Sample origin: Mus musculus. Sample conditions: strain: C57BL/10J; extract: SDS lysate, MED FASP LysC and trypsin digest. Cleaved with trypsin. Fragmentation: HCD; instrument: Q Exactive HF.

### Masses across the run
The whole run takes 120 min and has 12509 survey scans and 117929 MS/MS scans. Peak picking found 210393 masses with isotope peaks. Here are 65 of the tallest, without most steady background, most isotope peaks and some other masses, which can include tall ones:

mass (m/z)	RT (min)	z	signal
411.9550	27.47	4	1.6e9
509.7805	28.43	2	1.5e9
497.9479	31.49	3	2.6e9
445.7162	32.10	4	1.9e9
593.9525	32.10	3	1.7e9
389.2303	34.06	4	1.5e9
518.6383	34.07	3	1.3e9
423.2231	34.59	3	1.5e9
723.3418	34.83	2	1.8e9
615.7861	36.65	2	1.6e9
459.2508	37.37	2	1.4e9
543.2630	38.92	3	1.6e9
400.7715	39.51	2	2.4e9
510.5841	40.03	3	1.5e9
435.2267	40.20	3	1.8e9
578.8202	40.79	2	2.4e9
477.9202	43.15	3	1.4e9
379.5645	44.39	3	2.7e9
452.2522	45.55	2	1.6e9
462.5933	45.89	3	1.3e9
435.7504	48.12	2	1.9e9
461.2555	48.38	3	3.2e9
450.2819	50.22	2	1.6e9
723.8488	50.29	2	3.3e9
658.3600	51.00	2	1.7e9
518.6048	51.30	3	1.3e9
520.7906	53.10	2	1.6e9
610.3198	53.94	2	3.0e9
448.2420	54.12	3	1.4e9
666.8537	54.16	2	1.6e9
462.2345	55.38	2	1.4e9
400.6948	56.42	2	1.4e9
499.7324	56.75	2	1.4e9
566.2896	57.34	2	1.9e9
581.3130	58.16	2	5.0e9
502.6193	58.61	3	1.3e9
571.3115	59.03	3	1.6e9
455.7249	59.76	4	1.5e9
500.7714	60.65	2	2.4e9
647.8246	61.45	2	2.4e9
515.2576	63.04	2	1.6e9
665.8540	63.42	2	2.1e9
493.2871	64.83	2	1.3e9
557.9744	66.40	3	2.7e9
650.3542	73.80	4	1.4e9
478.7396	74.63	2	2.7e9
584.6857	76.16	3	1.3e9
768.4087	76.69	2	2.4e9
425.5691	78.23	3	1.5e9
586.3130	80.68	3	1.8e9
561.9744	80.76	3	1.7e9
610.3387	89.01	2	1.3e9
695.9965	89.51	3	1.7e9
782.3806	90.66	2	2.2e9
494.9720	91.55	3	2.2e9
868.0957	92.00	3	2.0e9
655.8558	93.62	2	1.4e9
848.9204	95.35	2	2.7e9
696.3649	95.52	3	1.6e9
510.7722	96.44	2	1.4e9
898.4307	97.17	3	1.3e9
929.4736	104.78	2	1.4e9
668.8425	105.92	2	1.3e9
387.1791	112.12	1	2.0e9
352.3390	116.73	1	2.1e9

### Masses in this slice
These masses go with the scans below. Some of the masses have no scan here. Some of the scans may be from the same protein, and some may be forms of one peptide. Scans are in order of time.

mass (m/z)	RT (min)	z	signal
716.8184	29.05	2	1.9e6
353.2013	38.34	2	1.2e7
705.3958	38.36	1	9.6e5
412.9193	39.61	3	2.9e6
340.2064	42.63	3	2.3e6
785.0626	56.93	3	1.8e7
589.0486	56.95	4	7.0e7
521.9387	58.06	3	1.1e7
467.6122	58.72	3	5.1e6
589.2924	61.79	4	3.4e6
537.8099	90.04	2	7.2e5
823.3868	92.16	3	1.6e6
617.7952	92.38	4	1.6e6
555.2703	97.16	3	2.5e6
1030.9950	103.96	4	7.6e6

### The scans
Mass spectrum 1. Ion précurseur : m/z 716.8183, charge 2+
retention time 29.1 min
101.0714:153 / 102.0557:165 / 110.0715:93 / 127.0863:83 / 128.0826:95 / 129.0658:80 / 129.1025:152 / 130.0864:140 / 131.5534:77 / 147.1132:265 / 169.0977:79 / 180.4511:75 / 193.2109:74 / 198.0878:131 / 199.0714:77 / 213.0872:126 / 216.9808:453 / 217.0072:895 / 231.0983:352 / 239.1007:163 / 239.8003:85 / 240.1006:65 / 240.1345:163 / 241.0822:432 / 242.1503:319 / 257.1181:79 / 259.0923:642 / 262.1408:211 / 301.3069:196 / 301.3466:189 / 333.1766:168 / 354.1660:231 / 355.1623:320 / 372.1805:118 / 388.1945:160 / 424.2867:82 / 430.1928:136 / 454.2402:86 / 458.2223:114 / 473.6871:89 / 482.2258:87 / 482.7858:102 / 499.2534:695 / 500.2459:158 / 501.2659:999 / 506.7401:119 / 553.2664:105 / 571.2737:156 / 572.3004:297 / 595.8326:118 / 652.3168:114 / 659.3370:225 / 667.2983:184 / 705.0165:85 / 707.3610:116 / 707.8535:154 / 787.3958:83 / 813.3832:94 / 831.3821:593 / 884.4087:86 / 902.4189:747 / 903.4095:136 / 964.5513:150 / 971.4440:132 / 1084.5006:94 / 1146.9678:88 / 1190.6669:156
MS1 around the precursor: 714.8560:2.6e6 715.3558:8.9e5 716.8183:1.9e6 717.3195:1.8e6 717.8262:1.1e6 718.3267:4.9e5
Peak annotations: no ion series assigned
Proposed peptides: none found

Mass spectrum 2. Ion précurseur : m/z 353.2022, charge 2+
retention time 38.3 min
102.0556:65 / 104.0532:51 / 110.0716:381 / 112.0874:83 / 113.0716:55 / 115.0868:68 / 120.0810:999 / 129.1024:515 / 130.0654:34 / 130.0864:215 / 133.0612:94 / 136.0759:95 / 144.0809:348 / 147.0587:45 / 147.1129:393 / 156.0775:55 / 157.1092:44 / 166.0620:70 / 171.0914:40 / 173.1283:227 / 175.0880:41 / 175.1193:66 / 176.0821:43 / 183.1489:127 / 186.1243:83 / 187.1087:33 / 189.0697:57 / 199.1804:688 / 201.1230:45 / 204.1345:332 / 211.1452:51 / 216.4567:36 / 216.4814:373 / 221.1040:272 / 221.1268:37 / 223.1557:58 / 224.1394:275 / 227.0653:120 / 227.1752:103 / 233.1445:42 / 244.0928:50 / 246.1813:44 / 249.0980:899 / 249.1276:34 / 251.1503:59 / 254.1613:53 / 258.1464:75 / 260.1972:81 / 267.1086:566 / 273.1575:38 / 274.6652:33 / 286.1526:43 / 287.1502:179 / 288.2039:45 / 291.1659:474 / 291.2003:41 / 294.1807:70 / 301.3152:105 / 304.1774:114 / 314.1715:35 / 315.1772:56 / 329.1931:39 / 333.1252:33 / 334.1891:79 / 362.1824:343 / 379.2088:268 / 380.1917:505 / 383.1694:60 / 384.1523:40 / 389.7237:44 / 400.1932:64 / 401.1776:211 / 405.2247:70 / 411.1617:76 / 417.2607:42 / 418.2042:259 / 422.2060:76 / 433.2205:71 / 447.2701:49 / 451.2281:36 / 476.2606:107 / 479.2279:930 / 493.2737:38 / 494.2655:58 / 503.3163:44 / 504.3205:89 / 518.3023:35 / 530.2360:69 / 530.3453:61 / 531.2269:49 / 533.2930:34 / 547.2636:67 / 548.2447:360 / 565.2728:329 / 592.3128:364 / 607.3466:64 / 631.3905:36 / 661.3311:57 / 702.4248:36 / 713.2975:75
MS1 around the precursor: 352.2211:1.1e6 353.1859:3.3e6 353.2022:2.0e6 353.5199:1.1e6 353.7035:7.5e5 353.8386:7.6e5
Peak annotations: y1 +K = 147.1129 | y2 +G = 204.1345 | y3 +S = 291.1659 | y4 +M = 422.2060 | y5 +G = 479.2279 | y6 +L = 592.3128 | b2 +LL = 227.1752 | y1-H2O = 129.1024 | y1-NH3 = 130.0864 | y2-H2O = 186.1243 | y2-NH3 = 187.1087 | y3-H2O = 273.1575 | a2 = 199.1804 | internal GMSG = 333.1252 | imm(M) = 104.0532
Proposed peptides:
1. LLGMSGK [0.95]
From: Nucleophosmin (Npm1, Q61937)

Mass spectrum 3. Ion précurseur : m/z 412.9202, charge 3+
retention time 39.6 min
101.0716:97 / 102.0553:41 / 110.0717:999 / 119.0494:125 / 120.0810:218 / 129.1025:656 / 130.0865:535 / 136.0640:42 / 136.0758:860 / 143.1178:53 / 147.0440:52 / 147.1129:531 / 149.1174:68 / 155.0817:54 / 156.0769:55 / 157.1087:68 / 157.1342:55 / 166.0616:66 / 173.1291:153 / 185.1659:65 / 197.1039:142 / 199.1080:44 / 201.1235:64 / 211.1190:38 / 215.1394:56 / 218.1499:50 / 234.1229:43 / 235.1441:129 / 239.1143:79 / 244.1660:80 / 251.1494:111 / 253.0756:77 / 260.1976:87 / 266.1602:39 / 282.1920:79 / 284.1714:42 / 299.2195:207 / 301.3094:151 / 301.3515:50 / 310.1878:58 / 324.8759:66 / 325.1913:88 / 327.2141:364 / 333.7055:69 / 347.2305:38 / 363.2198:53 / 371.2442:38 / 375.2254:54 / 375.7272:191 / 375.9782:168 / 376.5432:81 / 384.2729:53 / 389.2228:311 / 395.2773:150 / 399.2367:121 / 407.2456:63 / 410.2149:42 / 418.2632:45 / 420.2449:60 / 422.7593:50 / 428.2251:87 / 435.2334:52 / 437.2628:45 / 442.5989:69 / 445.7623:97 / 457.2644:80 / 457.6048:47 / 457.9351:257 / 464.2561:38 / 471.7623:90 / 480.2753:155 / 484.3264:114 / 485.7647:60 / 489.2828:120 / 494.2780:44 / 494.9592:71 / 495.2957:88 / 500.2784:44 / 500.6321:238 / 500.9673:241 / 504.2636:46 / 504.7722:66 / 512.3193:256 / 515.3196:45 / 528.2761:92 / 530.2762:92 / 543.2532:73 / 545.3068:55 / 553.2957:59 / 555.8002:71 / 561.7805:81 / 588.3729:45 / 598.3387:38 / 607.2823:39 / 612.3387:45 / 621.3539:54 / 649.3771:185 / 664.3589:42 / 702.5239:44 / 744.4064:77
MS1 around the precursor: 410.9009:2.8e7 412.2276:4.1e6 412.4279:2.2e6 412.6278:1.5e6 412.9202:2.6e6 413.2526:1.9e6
Peak annotations: y1 +K = 147.1129 | y2 +I = 260.1976 | y3 +S = 347.2305 | y5 +QL = 588.3729 | y6 2+ +H = 363.2198 | b3 +REI = 399.2367 | b4 +I = 512.3193 | b5 +H = 649.3771 | b5 2+ = 325.1913 | b6 2+ +Q = 389.2228 | b7 2+ +L = 445.7623 | b8 2+ +S = 489.2828 | y1-H2O = 129.1025 | y1-NH3 = 130.0865 | b4-NH3 = 495.2957 | b8-H2O 2+ = 480.2753 | a3 = 371.2442 | a4 = 484.3264 | prec-NH3 3+ = 407.2456 | imm(Q) = 101.0716 | imm(E) = 102.0553 | imm(H) = 110.0717
Proposed peptides:
1. REIIHQLSIK [0.99]
From: E3 ubiquitin-protein ligase UBR2 (Ubr2, Q6WKZ8)

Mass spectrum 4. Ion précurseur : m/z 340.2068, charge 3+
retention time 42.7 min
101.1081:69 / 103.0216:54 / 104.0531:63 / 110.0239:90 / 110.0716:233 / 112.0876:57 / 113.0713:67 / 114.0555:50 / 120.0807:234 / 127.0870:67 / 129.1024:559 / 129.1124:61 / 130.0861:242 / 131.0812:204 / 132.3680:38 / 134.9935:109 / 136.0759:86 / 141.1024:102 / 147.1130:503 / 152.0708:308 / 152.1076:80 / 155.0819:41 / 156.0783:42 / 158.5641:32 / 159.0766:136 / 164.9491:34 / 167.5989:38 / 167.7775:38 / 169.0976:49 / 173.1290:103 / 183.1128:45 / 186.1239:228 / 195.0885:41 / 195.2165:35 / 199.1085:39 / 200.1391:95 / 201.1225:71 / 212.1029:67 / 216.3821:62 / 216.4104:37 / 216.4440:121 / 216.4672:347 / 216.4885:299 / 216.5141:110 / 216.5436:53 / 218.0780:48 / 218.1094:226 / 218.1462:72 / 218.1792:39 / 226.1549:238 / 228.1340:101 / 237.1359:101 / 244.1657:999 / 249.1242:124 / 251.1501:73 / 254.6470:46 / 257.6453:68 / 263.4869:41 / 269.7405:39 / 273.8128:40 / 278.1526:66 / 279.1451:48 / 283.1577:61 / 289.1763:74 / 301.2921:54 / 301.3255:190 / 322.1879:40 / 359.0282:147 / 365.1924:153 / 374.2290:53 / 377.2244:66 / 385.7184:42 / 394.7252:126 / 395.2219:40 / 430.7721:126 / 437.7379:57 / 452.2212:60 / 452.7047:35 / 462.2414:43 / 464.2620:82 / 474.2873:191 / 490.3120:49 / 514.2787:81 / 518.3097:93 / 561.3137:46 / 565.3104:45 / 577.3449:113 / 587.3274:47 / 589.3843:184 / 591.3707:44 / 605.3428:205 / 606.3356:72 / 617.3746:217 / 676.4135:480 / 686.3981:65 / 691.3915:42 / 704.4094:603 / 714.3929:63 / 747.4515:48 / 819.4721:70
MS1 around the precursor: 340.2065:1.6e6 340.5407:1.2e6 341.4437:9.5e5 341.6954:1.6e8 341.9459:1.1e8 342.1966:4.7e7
Peak annotations: y1 +K = 147.1130 | y2 +P = 244.1657 | y6 = 747.4515 | y6 2+ = 374.2290 | y7 2+ +I = 430.7721 | y8 2+ +S = 474.2873 | b2 +AS = 159.0766 | y1-H2O = 129.1024 | y1-NH3 = 130.0861 | y2-H2O = 226.1549 | a2 = 131.0812 | internal IRTF = 518.3097 | imm(K) = 101.1081 | imm(R-NH3) = 112.0876 | imm(F) = 120.0807 | imm(R) = 129.1124
Proposed peptides:
1. ASIRTFVPK [0.99]
From: RNA cytosine C(5)-methyltransferase NSUN2 (Nsun2, Q1HFZ0)

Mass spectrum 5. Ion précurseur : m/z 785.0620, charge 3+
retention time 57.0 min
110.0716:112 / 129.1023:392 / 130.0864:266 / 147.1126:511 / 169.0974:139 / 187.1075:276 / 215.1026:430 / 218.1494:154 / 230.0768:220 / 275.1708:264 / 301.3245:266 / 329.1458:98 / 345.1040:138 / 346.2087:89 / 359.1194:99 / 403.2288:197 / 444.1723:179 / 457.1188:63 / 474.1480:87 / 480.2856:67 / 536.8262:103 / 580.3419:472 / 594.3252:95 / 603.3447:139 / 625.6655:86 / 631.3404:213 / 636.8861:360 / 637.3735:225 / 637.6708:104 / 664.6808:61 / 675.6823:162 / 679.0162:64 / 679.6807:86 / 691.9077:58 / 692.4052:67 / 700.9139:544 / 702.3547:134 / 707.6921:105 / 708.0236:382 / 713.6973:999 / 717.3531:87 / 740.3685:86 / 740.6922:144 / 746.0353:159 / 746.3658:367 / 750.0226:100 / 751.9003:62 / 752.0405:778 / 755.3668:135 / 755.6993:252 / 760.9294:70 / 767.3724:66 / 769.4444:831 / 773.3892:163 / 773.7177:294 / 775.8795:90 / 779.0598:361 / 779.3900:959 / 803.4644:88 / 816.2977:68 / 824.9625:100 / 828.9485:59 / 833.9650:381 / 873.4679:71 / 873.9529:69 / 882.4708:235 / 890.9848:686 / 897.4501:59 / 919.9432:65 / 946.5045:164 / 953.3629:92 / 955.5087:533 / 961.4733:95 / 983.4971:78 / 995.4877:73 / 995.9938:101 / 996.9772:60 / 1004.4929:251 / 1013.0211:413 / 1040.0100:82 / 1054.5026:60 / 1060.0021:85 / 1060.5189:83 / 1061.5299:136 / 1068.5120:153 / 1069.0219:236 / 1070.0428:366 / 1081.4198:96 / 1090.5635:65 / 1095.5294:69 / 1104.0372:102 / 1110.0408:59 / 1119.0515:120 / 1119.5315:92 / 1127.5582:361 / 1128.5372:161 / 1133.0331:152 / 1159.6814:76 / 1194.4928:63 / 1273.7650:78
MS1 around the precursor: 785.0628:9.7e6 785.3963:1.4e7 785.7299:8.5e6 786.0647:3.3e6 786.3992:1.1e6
Peak annotations: y1 +K = 147.1126 | y2 +A = 218.1494 | y3 +G = 275.1708 | y4 +A = 346.2087 | y5 +G = 403.2288 | y7 +SL = 603.3447 | y9 +TV = 803.4644 | y10 2+ +R = 480.2856 | y11 2+ +L = 536.8262 | y12 +S = 1159.6814 | y12 2+ = 580.3419 | y13 2+ +L = 636.8861 | y14 2+ +Q = 700.9139 | y15 2+ +H = 769.4444 | y16 2+ +E = 833.9650 | y17 2+ +N = 890.9848 | y18 2+ +E = 955.5087 | y19 2+ +D = 1013.0211 | y19 3+ = 675.6823 | y20 2+ +N = 1070.0428 | y20 3+ = 713.6973 | y21 2+ +D = 1127.5582 | y21 3+ = 752.0405 | b2 +VD = 215.1026 | b3 +N = 329.1458 | b4 +D = 444.1723 | b7 +ENE = 816.2977 | b8 +H = 953.3629 | b9 +Q = 1081.4198 | b10 +L = 1194.4928 | b18 2+ = 1004.4929 | b19 2+ +A = 1040.0100 | b20 2+ +G = 1068.5120 | b21 2+ +A = 1104.0372 | y1-H2O = 129.1023 | y1-NH3 = 130.0864 | y14-H2O 2+ = 691.9077 | y14-NH3 2+ = 692.4052 | y15-NH3 2+ = 760.9294 | y16-H2O 2+ = 824.9625 | y17-NH3 2+ = 882.4708 | y18-H2O 2+ = 946.5045 | y20-NH3 2+ = 1061.5299 | y21-NH3 2+ = 1119.0515 | b18-H2O 2+ = 995.4877 | b20-NH3 2+ = 1060.0021 | b21-NH3 2+ = 1095.5294 | a2 = 187.1075 | prec-H2O 3+ = 779.0598 | prec-NH3 3+ = 779.3900 | internal DN = 230.0768 | internal DND = 345.1040 | internal NDE = 359.1194 | internal DNDE = 474.1480 | imm(H) = 110.0716 | b18-H2O 2+ isotope = 995.9938 | b20 2+ isotope = 1069.0219
Proposed peptides:
1. VDNDENEHQLSLRTVSLGAGAK [0.99]
From: Nucleophosmin (Npm1, Q61937)

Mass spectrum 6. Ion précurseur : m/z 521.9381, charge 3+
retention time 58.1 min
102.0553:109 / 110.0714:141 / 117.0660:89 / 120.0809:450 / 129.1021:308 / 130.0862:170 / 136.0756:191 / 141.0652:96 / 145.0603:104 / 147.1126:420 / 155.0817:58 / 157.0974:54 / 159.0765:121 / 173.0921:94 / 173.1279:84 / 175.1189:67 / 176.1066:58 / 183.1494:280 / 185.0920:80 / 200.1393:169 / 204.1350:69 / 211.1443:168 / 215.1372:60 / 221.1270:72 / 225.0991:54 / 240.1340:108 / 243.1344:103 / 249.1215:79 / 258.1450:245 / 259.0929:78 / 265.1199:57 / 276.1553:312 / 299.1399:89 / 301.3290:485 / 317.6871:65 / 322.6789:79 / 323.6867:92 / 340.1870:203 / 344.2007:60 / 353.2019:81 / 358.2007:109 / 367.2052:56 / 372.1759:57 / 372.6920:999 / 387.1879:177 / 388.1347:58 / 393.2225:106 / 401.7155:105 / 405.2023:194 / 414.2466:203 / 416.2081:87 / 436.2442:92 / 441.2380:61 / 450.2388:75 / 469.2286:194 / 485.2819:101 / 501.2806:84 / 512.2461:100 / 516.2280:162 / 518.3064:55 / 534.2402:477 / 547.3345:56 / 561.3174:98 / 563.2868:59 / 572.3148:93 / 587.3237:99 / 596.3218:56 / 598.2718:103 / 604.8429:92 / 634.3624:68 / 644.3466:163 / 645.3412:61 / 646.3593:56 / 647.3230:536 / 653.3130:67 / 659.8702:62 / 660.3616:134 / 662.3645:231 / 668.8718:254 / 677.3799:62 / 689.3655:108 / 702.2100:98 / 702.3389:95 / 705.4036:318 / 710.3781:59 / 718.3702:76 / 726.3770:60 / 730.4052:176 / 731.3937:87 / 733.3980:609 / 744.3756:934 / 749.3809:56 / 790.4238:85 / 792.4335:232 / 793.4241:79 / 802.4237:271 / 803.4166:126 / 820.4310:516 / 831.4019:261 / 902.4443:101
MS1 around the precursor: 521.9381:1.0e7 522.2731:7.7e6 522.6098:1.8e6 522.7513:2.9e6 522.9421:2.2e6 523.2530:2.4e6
Peak annotations: y1 +K = 147.1126 | y2 +E = 276.1553 | y3 +E = 405.2023 | y4 +E = 534.2402 | y5 +L = 647.3230 | y6 +P = 744.3756 | y6 2+ = 372.6920 | y7 +S = 831.4019 | y7 2+ = 416.2081 | y8 +A = 902.4443 | y12 2+ = 710.3781 | b2 +GS = 145.0603 | b3 +L = 258.1450 | b4 +R = 414.2466 | b5 +F = 561.3174 | b6 +T = 662.3645 | b7 +A = 733.3980 | b7 2+ = 367.2052 | b8 +S = 820.4310 | y1-H2O = 129.1021 | y1-NH3 = 130.0862 | y3-H2O = 387.1879 | y4-H2O = 516.2280 | b3-H2O = 240.1340 | b6-H2O = 644.3466 | b6-NH3 = 645.3412 | b6-H2O 2+ = 322.6789 | b7-H2O 2+ = 358.2007 | b8-H2O = 802.4237 | b8-H2O 2+ = 401.7155 | b9-H2O 2+ = 450.2388 | a2 = 117.0660 | a6 = 634.3624 | a7 = 705.4036 | a8 = 792.4335 | internal AS-H2O = 141.0652 | internal TA-H2O = 155.0817 | internal SP-CO = 157.0974 | internal AS = 159.0765 | internal TA = 173.0921 | internal PL-CO = 183.1494 | internal SP = 185.0920 | internal PL = 211.1443 | internal LE-CO = 215.1372 | internal FT-CO = 221.1270 | internal LE = 243.1344 | internal FT = 249.1215 | internal EE = 259.0929 | internal PLE = 340.1870 | internal LEE = 372.1759 | internal EEE = 388.1347 | internal PLEE = 469.2286 | internal LRFT = 518.3064 | internal PLEEE = 598.2718 | imm(E) = 102.0553 | imm(F) = 120.0809
Proposed peptides:
1. GSLRFTASPLEEEK [0.99]
From: Biliverdin reductase A (Blvra, Q9CY64)

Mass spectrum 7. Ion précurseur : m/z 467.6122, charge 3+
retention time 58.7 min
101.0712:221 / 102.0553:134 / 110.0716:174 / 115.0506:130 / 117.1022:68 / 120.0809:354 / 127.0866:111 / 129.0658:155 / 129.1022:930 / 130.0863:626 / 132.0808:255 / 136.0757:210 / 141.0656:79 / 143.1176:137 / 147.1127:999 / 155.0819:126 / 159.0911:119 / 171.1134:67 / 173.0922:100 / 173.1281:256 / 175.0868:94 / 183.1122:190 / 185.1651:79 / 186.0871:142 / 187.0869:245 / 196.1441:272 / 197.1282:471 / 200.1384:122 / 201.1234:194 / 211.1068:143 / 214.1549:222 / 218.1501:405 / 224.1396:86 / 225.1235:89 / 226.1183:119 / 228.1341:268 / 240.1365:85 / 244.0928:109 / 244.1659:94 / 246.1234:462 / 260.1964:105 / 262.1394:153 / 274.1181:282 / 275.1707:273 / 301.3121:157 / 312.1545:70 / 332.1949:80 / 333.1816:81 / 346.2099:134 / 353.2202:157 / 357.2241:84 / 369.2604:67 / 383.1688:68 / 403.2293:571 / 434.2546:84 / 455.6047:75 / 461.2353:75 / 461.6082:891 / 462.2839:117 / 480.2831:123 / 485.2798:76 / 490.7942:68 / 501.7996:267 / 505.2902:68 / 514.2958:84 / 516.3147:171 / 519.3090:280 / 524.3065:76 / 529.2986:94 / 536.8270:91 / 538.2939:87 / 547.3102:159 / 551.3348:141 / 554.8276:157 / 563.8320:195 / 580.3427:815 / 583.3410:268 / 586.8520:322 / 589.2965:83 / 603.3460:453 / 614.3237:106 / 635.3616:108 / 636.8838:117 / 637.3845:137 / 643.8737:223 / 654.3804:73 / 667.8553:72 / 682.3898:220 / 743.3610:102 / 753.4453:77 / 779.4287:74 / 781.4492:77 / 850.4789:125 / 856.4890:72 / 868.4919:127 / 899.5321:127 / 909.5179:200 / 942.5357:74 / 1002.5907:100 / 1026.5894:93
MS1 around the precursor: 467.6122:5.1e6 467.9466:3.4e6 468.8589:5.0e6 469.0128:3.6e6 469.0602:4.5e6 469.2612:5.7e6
Against scan 5, this peptide measures about 952.35 Da lighter. Recurring here: scan 5's y3, y4, y5, y7, y10 2+, y11 2+, y12 2+ and y13 2+. Shifted by that mass, divided by the ion's charge: scan 5's b19 2+ to 563.8320 (b11 2+ here).
Peak annotations: y1 +K = 147.1127 | y2 +A = 218.1501 | y3 +G = 275.1707 | y4 +A = 346.2099 | y5 +G = 403.2293 | y6 +L = 516.3147 | y7 +S = 603.3460 | y10 2+ +RTV = 480.2831 | y11 2+ +L = 536.8270 | y12 2+ +S = 580.3427 | y13 2+ +L = 636.8838 | b11 2+ = 563.8320 | y1-H2O = 129.1022 | y1-NH3 = 130.0863 | y2-H2O = 200.1384 | y2-NH3 = 201.1234 | y10-NH3 = 942.5357 | b2-H2O = 224.1396 | b2-NH3 = 225.1235 | b3-NH3 = 312.1545 | b6-NH3 = 682.3898 | b7-NH3 = 781.4492 | b8-NH3 = 868.4919 | b8-H2O 2+ = 434.2546 | b9-H2O 2+ = 490.7942 | b10-H2O 2+ = 519.3090 | b11-H2O 2+ = 554.8276 | b12-H2O 2+ = 583.3410 | a1 = 101.0712 | a2 = 214.1549 | prec-H2O 3+ = 461.6082 | internal GA = 129.0658 | internal LG-CO = 143.1176 | internal LG = 171.1134 | internal GAG = 186.0871 | internal SLR = 357.2241 | y13 2+ isotope = 637.3845
Proposed peptides:
1. QLSLRTVSLGAGAK [0.99]
From: Nucleophosmin (Npm1, Q61937)

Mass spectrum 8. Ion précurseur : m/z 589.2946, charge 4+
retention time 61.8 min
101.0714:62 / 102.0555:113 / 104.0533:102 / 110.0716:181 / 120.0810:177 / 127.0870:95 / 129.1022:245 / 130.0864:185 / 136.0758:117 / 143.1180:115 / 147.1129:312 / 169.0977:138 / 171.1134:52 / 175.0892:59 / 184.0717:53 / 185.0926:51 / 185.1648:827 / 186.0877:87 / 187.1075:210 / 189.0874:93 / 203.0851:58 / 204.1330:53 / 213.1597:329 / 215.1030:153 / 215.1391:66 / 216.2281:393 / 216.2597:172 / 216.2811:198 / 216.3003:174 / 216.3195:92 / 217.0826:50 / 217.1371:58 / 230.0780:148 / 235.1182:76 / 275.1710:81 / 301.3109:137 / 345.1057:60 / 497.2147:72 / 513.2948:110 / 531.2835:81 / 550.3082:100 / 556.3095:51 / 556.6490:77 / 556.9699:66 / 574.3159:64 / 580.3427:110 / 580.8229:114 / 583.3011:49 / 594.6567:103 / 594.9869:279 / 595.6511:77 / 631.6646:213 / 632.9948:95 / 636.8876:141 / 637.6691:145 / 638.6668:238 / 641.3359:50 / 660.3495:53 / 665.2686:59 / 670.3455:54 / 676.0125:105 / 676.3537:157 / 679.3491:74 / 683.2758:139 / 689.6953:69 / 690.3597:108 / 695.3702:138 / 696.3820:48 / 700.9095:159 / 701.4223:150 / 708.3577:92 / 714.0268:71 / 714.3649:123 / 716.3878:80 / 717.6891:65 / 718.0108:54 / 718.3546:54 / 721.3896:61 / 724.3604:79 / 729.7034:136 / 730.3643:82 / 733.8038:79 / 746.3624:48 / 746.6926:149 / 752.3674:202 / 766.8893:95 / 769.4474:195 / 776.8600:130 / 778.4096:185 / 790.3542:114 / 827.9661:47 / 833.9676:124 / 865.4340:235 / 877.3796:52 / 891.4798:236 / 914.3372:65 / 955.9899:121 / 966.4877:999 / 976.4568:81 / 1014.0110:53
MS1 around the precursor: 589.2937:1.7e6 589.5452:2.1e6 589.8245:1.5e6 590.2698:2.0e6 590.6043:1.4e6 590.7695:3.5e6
Compared with scan 5, this peptide measures about 0.99 Da heavier. Shared peaks include scan 5's b2, y1, y3, y12 2+, y13 2+, y14 2+, y15 2+ and y16 2+. Moved by the same mass, divided by the ion's charge: scan 5's y17 2+ to 891.4798, y18 2+ to 955.9899, y19 3+ to 676.0125, y20 3+ to 714.0268, y21 3+ to 752.3674.
Peak annotations: y1 +K = 147.1129 | y3 +GA = 275.1710 | y12 2+ = 580.3427 | y13 2+ +L = 636.8876 | y14 2+ +Q = 700.9095 | y15 2+ +H = 769.4474 | y15 3+ = 513.2948 | y16 2+ +E = 833.9676 | y16 3+ = 556.3095 | y17 2+ +N(deam) = 891.4798 | y17 3+ = 594.6567 | y18 2+ +E = 955.9899 | y18 3+ = 637.6691 | y19 3+ +D = 676.0125 | y20 3+ +N = 714.0268 | y21 3+ +D = 752.3674 | b2 +VD = 215.1030 | y1-H2O = 129.1022 | y1-NH3 = 130.0864 | a2 = 187.1075 | internal GAG = 186.0877 | internal DND = 345.1057 | imm(Q) = 101.0714 | imm(E) = 102.0555 | imm(H) = 110.0716 | y16 3+ isotope = 556.6490 | y20 3+ isotope = 714.3649
Proposed peptides:
1. VDNDEN(deam)EHQLSLRTVSLGAGAK [0.90]
2. VDN(deam)DENEHQLSLRTVSLGAGAK [0.05]
Too few site-determining ions to place the modification firmly.
From: Nucleophosmin (Npm1, Q61937)

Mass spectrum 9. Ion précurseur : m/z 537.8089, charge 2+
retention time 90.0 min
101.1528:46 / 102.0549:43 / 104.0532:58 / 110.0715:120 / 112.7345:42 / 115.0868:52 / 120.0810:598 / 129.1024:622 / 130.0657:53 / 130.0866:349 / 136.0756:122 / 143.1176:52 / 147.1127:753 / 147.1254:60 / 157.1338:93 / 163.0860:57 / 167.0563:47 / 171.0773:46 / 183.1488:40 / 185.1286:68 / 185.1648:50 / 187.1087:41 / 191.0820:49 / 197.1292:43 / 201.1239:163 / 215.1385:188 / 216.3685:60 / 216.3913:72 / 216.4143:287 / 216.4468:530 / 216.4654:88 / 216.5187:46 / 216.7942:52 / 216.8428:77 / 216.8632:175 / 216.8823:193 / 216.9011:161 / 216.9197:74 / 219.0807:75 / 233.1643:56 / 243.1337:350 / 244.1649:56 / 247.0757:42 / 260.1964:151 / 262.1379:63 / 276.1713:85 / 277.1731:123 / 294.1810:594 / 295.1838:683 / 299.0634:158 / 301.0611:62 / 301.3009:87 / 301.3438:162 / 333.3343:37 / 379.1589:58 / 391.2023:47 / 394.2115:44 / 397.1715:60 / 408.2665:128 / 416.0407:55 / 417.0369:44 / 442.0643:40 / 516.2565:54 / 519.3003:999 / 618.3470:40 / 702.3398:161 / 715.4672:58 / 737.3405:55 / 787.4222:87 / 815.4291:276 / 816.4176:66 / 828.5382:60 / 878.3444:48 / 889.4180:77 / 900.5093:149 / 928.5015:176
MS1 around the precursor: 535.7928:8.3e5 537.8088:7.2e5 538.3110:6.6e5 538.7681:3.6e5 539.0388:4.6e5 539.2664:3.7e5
Peak annotations: y1 +K = 147.1127 | y2 +L = 260.1964 | y5 +RWL = 715.4672 | y6 +I = 828.5382 | b2 +DM = 247.0757 | b4 +IR = 516.2565 | b5 +W = 702.3398 | b6 +L = 815.4291 | b7 +L = 928.5015 | y1-H2O = 129.1024 | y1-NH3 = 130.0866 | a2 = 219.0807 | a6 = 787.4222 | a7 = 900.5093 | imm(M) = 104.0532
Proposed peptides:
1. DMIRWLLK [0.99]
From: E3 ubiquitin-protein ligase UBR2 (Ubr2, Q6WKZ8)

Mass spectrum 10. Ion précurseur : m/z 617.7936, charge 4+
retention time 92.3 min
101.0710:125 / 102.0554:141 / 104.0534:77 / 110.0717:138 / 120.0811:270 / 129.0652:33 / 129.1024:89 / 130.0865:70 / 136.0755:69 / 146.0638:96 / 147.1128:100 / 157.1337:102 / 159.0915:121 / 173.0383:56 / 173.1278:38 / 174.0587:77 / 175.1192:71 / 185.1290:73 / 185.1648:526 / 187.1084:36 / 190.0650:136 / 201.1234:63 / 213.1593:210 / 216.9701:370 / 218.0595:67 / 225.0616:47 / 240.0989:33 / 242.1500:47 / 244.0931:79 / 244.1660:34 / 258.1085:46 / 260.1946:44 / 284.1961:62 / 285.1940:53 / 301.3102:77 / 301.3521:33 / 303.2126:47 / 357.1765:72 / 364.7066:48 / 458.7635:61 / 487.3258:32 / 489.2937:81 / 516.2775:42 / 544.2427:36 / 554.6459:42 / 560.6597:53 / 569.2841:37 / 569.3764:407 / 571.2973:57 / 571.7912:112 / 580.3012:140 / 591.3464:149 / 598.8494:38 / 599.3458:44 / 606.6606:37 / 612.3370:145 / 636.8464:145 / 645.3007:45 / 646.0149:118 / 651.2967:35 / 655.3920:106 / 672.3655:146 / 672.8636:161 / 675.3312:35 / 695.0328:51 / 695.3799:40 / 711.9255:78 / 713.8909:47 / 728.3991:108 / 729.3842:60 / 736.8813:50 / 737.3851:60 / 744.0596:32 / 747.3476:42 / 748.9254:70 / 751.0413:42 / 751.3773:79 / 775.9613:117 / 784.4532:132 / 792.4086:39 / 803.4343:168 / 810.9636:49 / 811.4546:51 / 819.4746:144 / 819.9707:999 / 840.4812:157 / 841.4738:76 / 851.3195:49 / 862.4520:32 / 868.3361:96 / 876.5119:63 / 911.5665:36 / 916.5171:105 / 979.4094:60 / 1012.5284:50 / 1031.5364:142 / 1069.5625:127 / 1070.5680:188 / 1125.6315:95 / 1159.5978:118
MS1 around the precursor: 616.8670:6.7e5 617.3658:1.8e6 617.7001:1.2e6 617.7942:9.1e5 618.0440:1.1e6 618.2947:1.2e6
Peak annotations: y1 +K = 147.1128 | y2 +R = 303.2126 | y3 +W = 489.2937 | y5 +WQ = 803.4343 | y6 +L = 916.5171 | y6 2+ = 458.7635 | y7 +D = 1031.5364 | y7 2+ = 516.2775 | y8 +Q = 1159.5978 | y8 2+ = 580.3012 | y9 2+ +I = 636.8464 | y10 2+ +A = 672.3655 | y11 2+ +E = 736.8813 | y17 3+ = 751.0413 | b2 +NC = 218.0595 | b7 = 868.3361 | y1-H2O = 129.1024 | y1-NH3 = 130.0865 | y4-H2O = 599.3458 | y8-H2O 2+ = 571.2973 | y8-NH3 2+ = 571.7912 | y12-NH3 2+ = 792.4086 | b7-NH3 = 851.3195 | a2 = 190.0650 | internal IQD = 357.1765 | imm(Q) = 101.0710 | imm(E) = 102.0554 | imm(M) = 104.0534 | imm(F) = 120.0811 | imm(W) = 159.0915 | y10 2+ isotope = 672.8636 | y11 2+ isotope = 737.3851 | y17 3+ isotope = 751.3773
Proposed peptides:
1. NCFRMTDQEAIQDLWQWRK [0.99]
From: Nucleophosmin (Npm1, Q61937)

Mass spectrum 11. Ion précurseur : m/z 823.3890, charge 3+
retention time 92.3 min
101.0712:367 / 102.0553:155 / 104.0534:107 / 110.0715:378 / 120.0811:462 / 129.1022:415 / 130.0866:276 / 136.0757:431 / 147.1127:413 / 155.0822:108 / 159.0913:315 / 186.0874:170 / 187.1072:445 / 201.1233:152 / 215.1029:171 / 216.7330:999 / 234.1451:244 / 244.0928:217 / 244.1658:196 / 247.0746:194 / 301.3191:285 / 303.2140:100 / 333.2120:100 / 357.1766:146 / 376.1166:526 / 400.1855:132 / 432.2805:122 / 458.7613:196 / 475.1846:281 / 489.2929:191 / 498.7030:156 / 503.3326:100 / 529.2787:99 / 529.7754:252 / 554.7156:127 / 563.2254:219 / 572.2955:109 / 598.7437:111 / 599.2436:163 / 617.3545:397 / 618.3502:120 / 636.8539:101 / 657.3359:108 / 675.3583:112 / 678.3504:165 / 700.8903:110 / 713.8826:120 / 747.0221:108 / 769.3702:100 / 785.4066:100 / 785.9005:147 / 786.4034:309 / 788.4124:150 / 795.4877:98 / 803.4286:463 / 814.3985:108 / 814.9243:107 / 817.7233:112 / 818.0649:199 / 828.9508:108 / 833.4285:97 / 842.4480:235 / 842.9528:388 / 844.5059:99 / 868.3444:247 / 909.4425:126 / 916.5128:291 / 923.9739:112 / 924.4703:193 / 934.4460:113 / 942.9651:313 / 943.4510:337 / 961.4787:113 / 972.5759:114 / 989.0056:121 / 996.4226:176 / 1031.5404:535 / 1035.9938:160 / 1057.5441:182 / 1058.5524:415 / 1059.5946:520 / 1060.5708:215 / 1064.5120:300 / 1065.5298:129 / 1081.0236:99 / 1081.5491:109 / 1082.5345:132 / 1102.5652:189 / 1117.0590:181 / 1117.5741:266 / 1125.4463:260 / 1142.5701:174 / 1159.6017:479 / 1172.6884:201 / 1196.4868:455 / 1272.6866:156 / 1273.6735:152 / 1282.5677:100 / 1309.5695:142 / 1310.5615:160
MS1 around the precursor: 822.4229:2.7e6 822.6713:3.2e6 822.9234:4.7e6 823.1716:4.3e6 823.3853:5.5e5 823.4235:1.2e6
The same neutral mass as scan 10, in a different charge state and at about the same time. Shared peaks include scan 10's y2, y3, y5, y6, y6 2+, y7, y8 and y9 2+.
Peak annotations: y1 +K = 147.1127 | y2 +R = 303.2140 | y3 +W = 489.2929 | y4 +Q = 617.3545 | y5 +W = 803.4286 | y6 +L = 916.5128 | y6 2+ = 458.7613 | y7 +D = 1031.5404 | y8 +Q = 1159.6017 | y9 +I = 1272.6866 | y9 2+ = 636.8539 | b7 = 868.3444 | b8 2+ +Q = 498.7030 | b9 +E = 1125.4463 | b9 2+ = 563.2254 | b10 +A = 1196.4868 | b10 2+ = 598.7437 | b11 +I = 1309.5695 | y1-H2O = 129.1022 | y1-NH3 = 130.0866 | y5-NH3 = 786.4034 | y8-NH3 = 1142.5701 | y17-H2O 2+ = 1117.0590 | b9-NH3 2+ = 554.7156 | prec-NH3 3+ = 817.7233 | internal IQD = 357.1766 | imm(Q) = 101.0712 | imm(E) = 102.0553 | imm(M) = 104.0534 | imm(F) = 120.0811 | imm(W) = 159.0913 | b10 2+ isotope = 599.2436 | prec-NH3 3+ isotope = 818.0649 | b11 isotope = 1310.5615
Proposed peptides:
1. NCFRMTDQEAIQDLWQWRK [0.99]
From: Nucleophosmin (Npm1, Q61937)

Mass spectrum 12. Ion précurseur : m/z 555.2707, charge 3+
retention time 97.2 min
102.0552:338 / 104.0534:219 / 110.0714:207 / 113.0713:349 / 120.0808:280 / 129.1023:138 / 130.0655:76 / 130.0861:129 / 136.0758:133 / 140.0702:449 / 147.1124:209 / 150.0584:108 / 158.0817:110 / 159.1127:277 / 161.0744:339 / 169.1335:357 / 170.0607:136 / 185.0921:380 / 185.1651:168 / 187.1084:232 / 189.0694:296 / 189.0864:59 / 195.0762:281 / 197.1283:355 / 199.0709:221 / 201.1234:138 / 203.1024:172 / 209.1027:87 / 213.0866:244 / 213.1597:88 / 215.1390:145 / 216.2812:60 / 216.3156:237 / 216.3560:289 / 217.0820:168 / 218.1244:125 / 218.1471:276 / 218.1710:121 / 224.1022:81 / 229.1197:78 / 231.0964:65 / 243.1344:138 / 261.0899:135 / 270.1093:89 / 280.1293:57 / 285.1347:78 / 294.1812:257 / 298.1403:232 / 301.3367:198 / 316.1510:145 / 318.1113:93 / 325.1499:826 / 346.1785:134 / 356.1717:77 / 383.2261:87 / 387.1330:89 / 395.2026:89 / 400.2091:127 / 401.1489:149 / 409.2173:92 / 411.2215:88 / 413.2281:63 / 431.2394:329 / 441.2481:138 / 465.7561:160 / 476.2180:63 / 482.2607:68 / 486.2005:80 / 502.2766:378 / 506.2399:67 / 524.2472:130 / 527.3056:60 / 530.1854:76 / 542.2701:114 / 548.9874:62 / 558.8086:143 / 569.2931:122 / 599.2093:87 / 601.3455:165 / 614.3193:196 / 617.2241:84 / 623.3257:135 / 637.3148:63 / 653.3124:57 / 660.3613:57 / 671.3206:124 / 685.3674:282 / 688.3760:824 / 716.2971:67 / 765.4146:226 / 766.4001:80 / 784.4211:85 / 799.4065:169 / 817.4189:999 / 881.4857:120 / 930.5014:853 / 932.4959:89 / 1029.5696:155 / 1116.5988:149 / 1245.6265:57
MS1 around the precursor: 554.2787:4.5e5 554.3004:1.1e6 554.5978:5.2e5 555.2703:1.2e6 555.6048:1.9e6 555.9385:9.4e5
Peak annotations: y1 +K = 147.1124 | y2 +F = 294.1812 | y3 +H = 431.2394 | y4 +A = 502.2766 | y5 +V = 601.3455 | y6 +S = 688.3760 | y7 +E = 817.4189 | y7 2+ = 409.2173 | y8 +I = 930.5014 | y8 2+ = 465.7561 | y9 +V = 1029.5696 | y10 +S = 1116.5988 | y10 2+ = 558.8086 | y11 2+ +E = 623.3257 | b2 +ET = 231.0964 | y1-H2O = 129.1023 | y1-NH3 = 130.0861 | y3-H2O = 413.2281 | y7-H2O = 799.4065 | y7-H2O 2+ = 400.2091 | y11-H2O 2+ = 614.3193 | b2-H2O = 213.0866 | b3-H2O = 270.1093 | b4-H2O = 401.1489 | b5-H2O = 530.1854 | b6-H2O = 617.2241 | b7-H2O = 716.2971 | a1 = 102.0552 | a2 = 203.1024 | internal SV-CO = 159.1127 | internal GM-CO = 161.0744 | internal VI-CO = 185.1651 | internal SV = 187.1084 | internal GM = 189.0694 | internal ES-CO = 189.0864 | internal ES-H2O = 199.0709 | internal AH = 209.1027 | internal VI = 213.1597 | internal IE-CO = 215.1390 | internal ES = 217.0820 | internal IE = 243.1344 | internal ME = 261.0899 | internal HF = 285.1347 | internal ESV-H2O = 298.1403 | internal ESV = 316.1510 | internal GME = 318.1113 | internal AHF = 356.1717 | internal SVAH = 395.2026 | imm(M) = 104.0534 | imm(H) = 110.0714 | imm(F) = 120.0808
Proposed peptides:
1. ETGMESVIESVAHFK [0.99]
From: E3 ubiquitin-protein ligase UBR2 (Ubr2, Q6WKZ8)

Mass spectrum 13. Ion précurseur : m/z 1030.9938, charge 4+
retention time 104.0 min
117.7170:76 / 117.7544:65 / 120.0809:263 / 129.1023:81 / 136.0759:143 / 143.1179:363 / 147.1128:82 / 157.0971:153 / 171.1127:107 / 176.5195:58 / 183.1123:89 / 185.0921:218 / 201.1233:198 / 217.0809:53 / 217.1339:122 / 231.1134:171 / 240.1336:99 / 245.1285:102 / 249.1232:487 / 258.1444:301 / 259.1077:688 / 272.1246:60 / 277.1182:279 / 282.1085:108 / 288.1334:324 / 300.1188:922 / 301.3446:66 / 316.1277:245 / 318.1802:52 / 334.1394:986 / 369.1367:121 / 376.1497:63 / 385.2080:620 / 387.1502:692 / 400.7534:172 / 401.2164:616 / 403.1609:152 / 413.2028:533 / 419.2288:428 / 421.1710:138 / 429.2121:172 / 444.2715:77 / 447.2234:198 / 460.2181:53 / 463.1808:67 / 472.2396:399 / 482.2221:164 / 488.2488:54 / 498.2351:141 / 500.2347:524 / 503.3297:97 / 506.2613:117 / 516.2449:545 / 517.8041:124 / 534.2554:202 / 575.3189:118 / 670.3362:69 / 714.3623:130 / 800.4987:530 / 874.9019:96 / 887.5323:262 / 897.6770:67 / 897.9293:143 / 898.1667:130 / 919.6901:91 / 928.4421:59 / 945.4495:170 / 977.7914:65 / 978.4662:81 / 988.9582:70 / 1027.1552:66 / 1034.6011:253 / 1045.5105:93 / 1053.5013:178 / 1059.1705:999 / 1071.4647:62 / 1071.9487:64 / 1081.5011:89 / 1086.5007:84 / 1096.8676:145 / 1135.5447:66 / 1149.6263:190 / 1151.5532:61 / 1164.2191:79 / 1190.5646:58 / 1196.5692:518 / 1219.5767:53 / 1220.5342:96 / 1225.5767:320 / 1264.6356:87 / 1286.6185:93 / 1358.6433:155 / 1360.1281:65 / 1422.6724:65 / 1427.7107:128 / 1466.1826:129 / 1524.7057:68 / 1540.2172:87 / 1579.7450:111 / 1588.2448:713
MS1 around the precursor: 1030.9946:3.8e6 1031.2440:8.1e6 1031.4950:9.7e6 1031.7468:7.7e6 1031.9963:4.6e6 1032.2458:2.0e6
Peak annotations: y1 +K = 147.1128 | y4 +TRV = 503.3297 | y7 +PSI = 800.4987 | y7 2+ = 400.7534 | y8 +S = 887.5323 | y8 2+ = 444.2715 | y9 +F = 1034.6011 | y9 2+ = 517.8041 | y10 +D = 1149.6263 | y10 2+ = 575.3189 | y12 +YD = 1427.7107 | y12 2+ = 714.3623 | y16 2+ = 945.4495 | y17 2+ +S = 988.9582 | y18 2+ +L = 1045.5105 | y20 2+ +PD = 1151.5532 | y25 2+ = 1358.6433 | y26 2+ +Q = 1422.6724 | y27 2+ +S = 1466.1826 | y27 3+ = 977.7914 | y29 2+ +PF = 1588.2448 | y29 3+ = 1059.1705 | y30 3+ +I = 1096.8676 | y32 3+ +SD = 1164.2191 | y33 3+ +P = 1196.5692 | y34 3+ +S = 1225.5767 | b2 +EF = 277.1182 | b3 +G = 334.1394 | b4 +I = 447.2234 | b5 +S = 534.2554 | b11 = 1190.5646 | y1-H2O = 129.1023 | y29-NH3 2+ = 1579.7450 | b2-H2O = 259.1077 | b3-H2O = 316.1277 | b4-H2O = 429.2121 | b5-H2O = 516.2449 | b9-H2O = 928.4421 | a2 = 249.1232 | a4 = 419.2288 | a5 = 506.2613 | internal GI-CO = 143.1179 | internal SP-CO = 157.0971 | internal GI = 171.1127 | internal IS-H2O = 183.1123 | internal SP = 185.0921 | internal IS = 201.1233 | internal PF-CO = 217.1339 | internal GIS-H2O = 240.1336 | internal PF = 245.1285 | internal GIS = 258.1444 | internal SPS = 272.1246 | internal PSD-H2O = 282.1085 | internal PSD = 300.1188 | internal FGI = 318.1802 | internal ISPS = 385.2080 | internal SPSD = 387.1502 | internal PSDI = 413.2028 | internal PFSQ = 460.2181 | internal PSYD = 463.1808 | imm(F) = 120.0809 | imm(Y) = 136.0759
Proposed peptides:
1. EFGISPSDIPFSQGGGSRPDLSPSYDYDDFSPSITRVK [0.99]
From: Isoform 1 of Kinesin-like protein KIF2A (Kif2a, P28740-1)

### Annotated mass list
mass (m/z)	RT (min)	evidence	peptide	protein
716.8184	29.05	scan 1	unlabelled	-
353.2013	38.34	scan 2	LLGMSGK	Npm1
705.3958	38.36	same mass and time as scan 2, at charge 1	LLGMSGK	Npm1
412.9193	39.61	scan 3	REIIHQLSIK	Ubr2
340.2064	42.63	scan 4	ASIRTFVPK	Nsun2
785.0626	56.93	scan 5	VDNDENEHQLSLRTVSLGAGAK	Npm1
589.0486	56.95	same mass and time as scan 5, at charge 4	VDNDENEHQLSLRTVSLGAGAK	Npm1
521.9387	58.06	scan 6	GSLRFTASPLEEEK	Blvra
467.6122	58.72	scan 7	QLSLRTVSLGAGAK	Npm1
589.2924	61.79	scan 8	VDNDEN(deam)EHQLSLRTVSLGAGAK (site uncertain)	Npm1
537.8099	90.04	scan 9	DMIRWLLK	Ubr2
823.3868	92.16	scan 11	NCFRMTDQEAIQDLWQWRK	Npm1
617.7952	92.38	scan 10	NCFRMTDQEAIQDLWQWRK	Npm1
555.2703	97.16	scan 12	ETGMESVIESVAHFK	Ubr2
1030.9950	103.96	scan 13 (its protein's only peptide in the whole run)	EFGISPSDIPFSQGGGSRPDLSPSYDYDDFSPSITRVK	Kif2a (rests on one peptide)

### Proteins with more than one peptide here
- Scans 2, 5, 7, 8, 10 and 11: 4 peptides of Nucleophosmin (Npm1, Q61937). These scans cover residues 33-54, 135-141 and 272-290 of its 292 residues.
- Scans 3, 9 and 12: 3 peptides of E3 ubiquitin-protein ligase UBR2 (Ubr2, Q6WKZ8). These scans cover residues 780-789, 807-821 and 987-994 of its 1755 residues.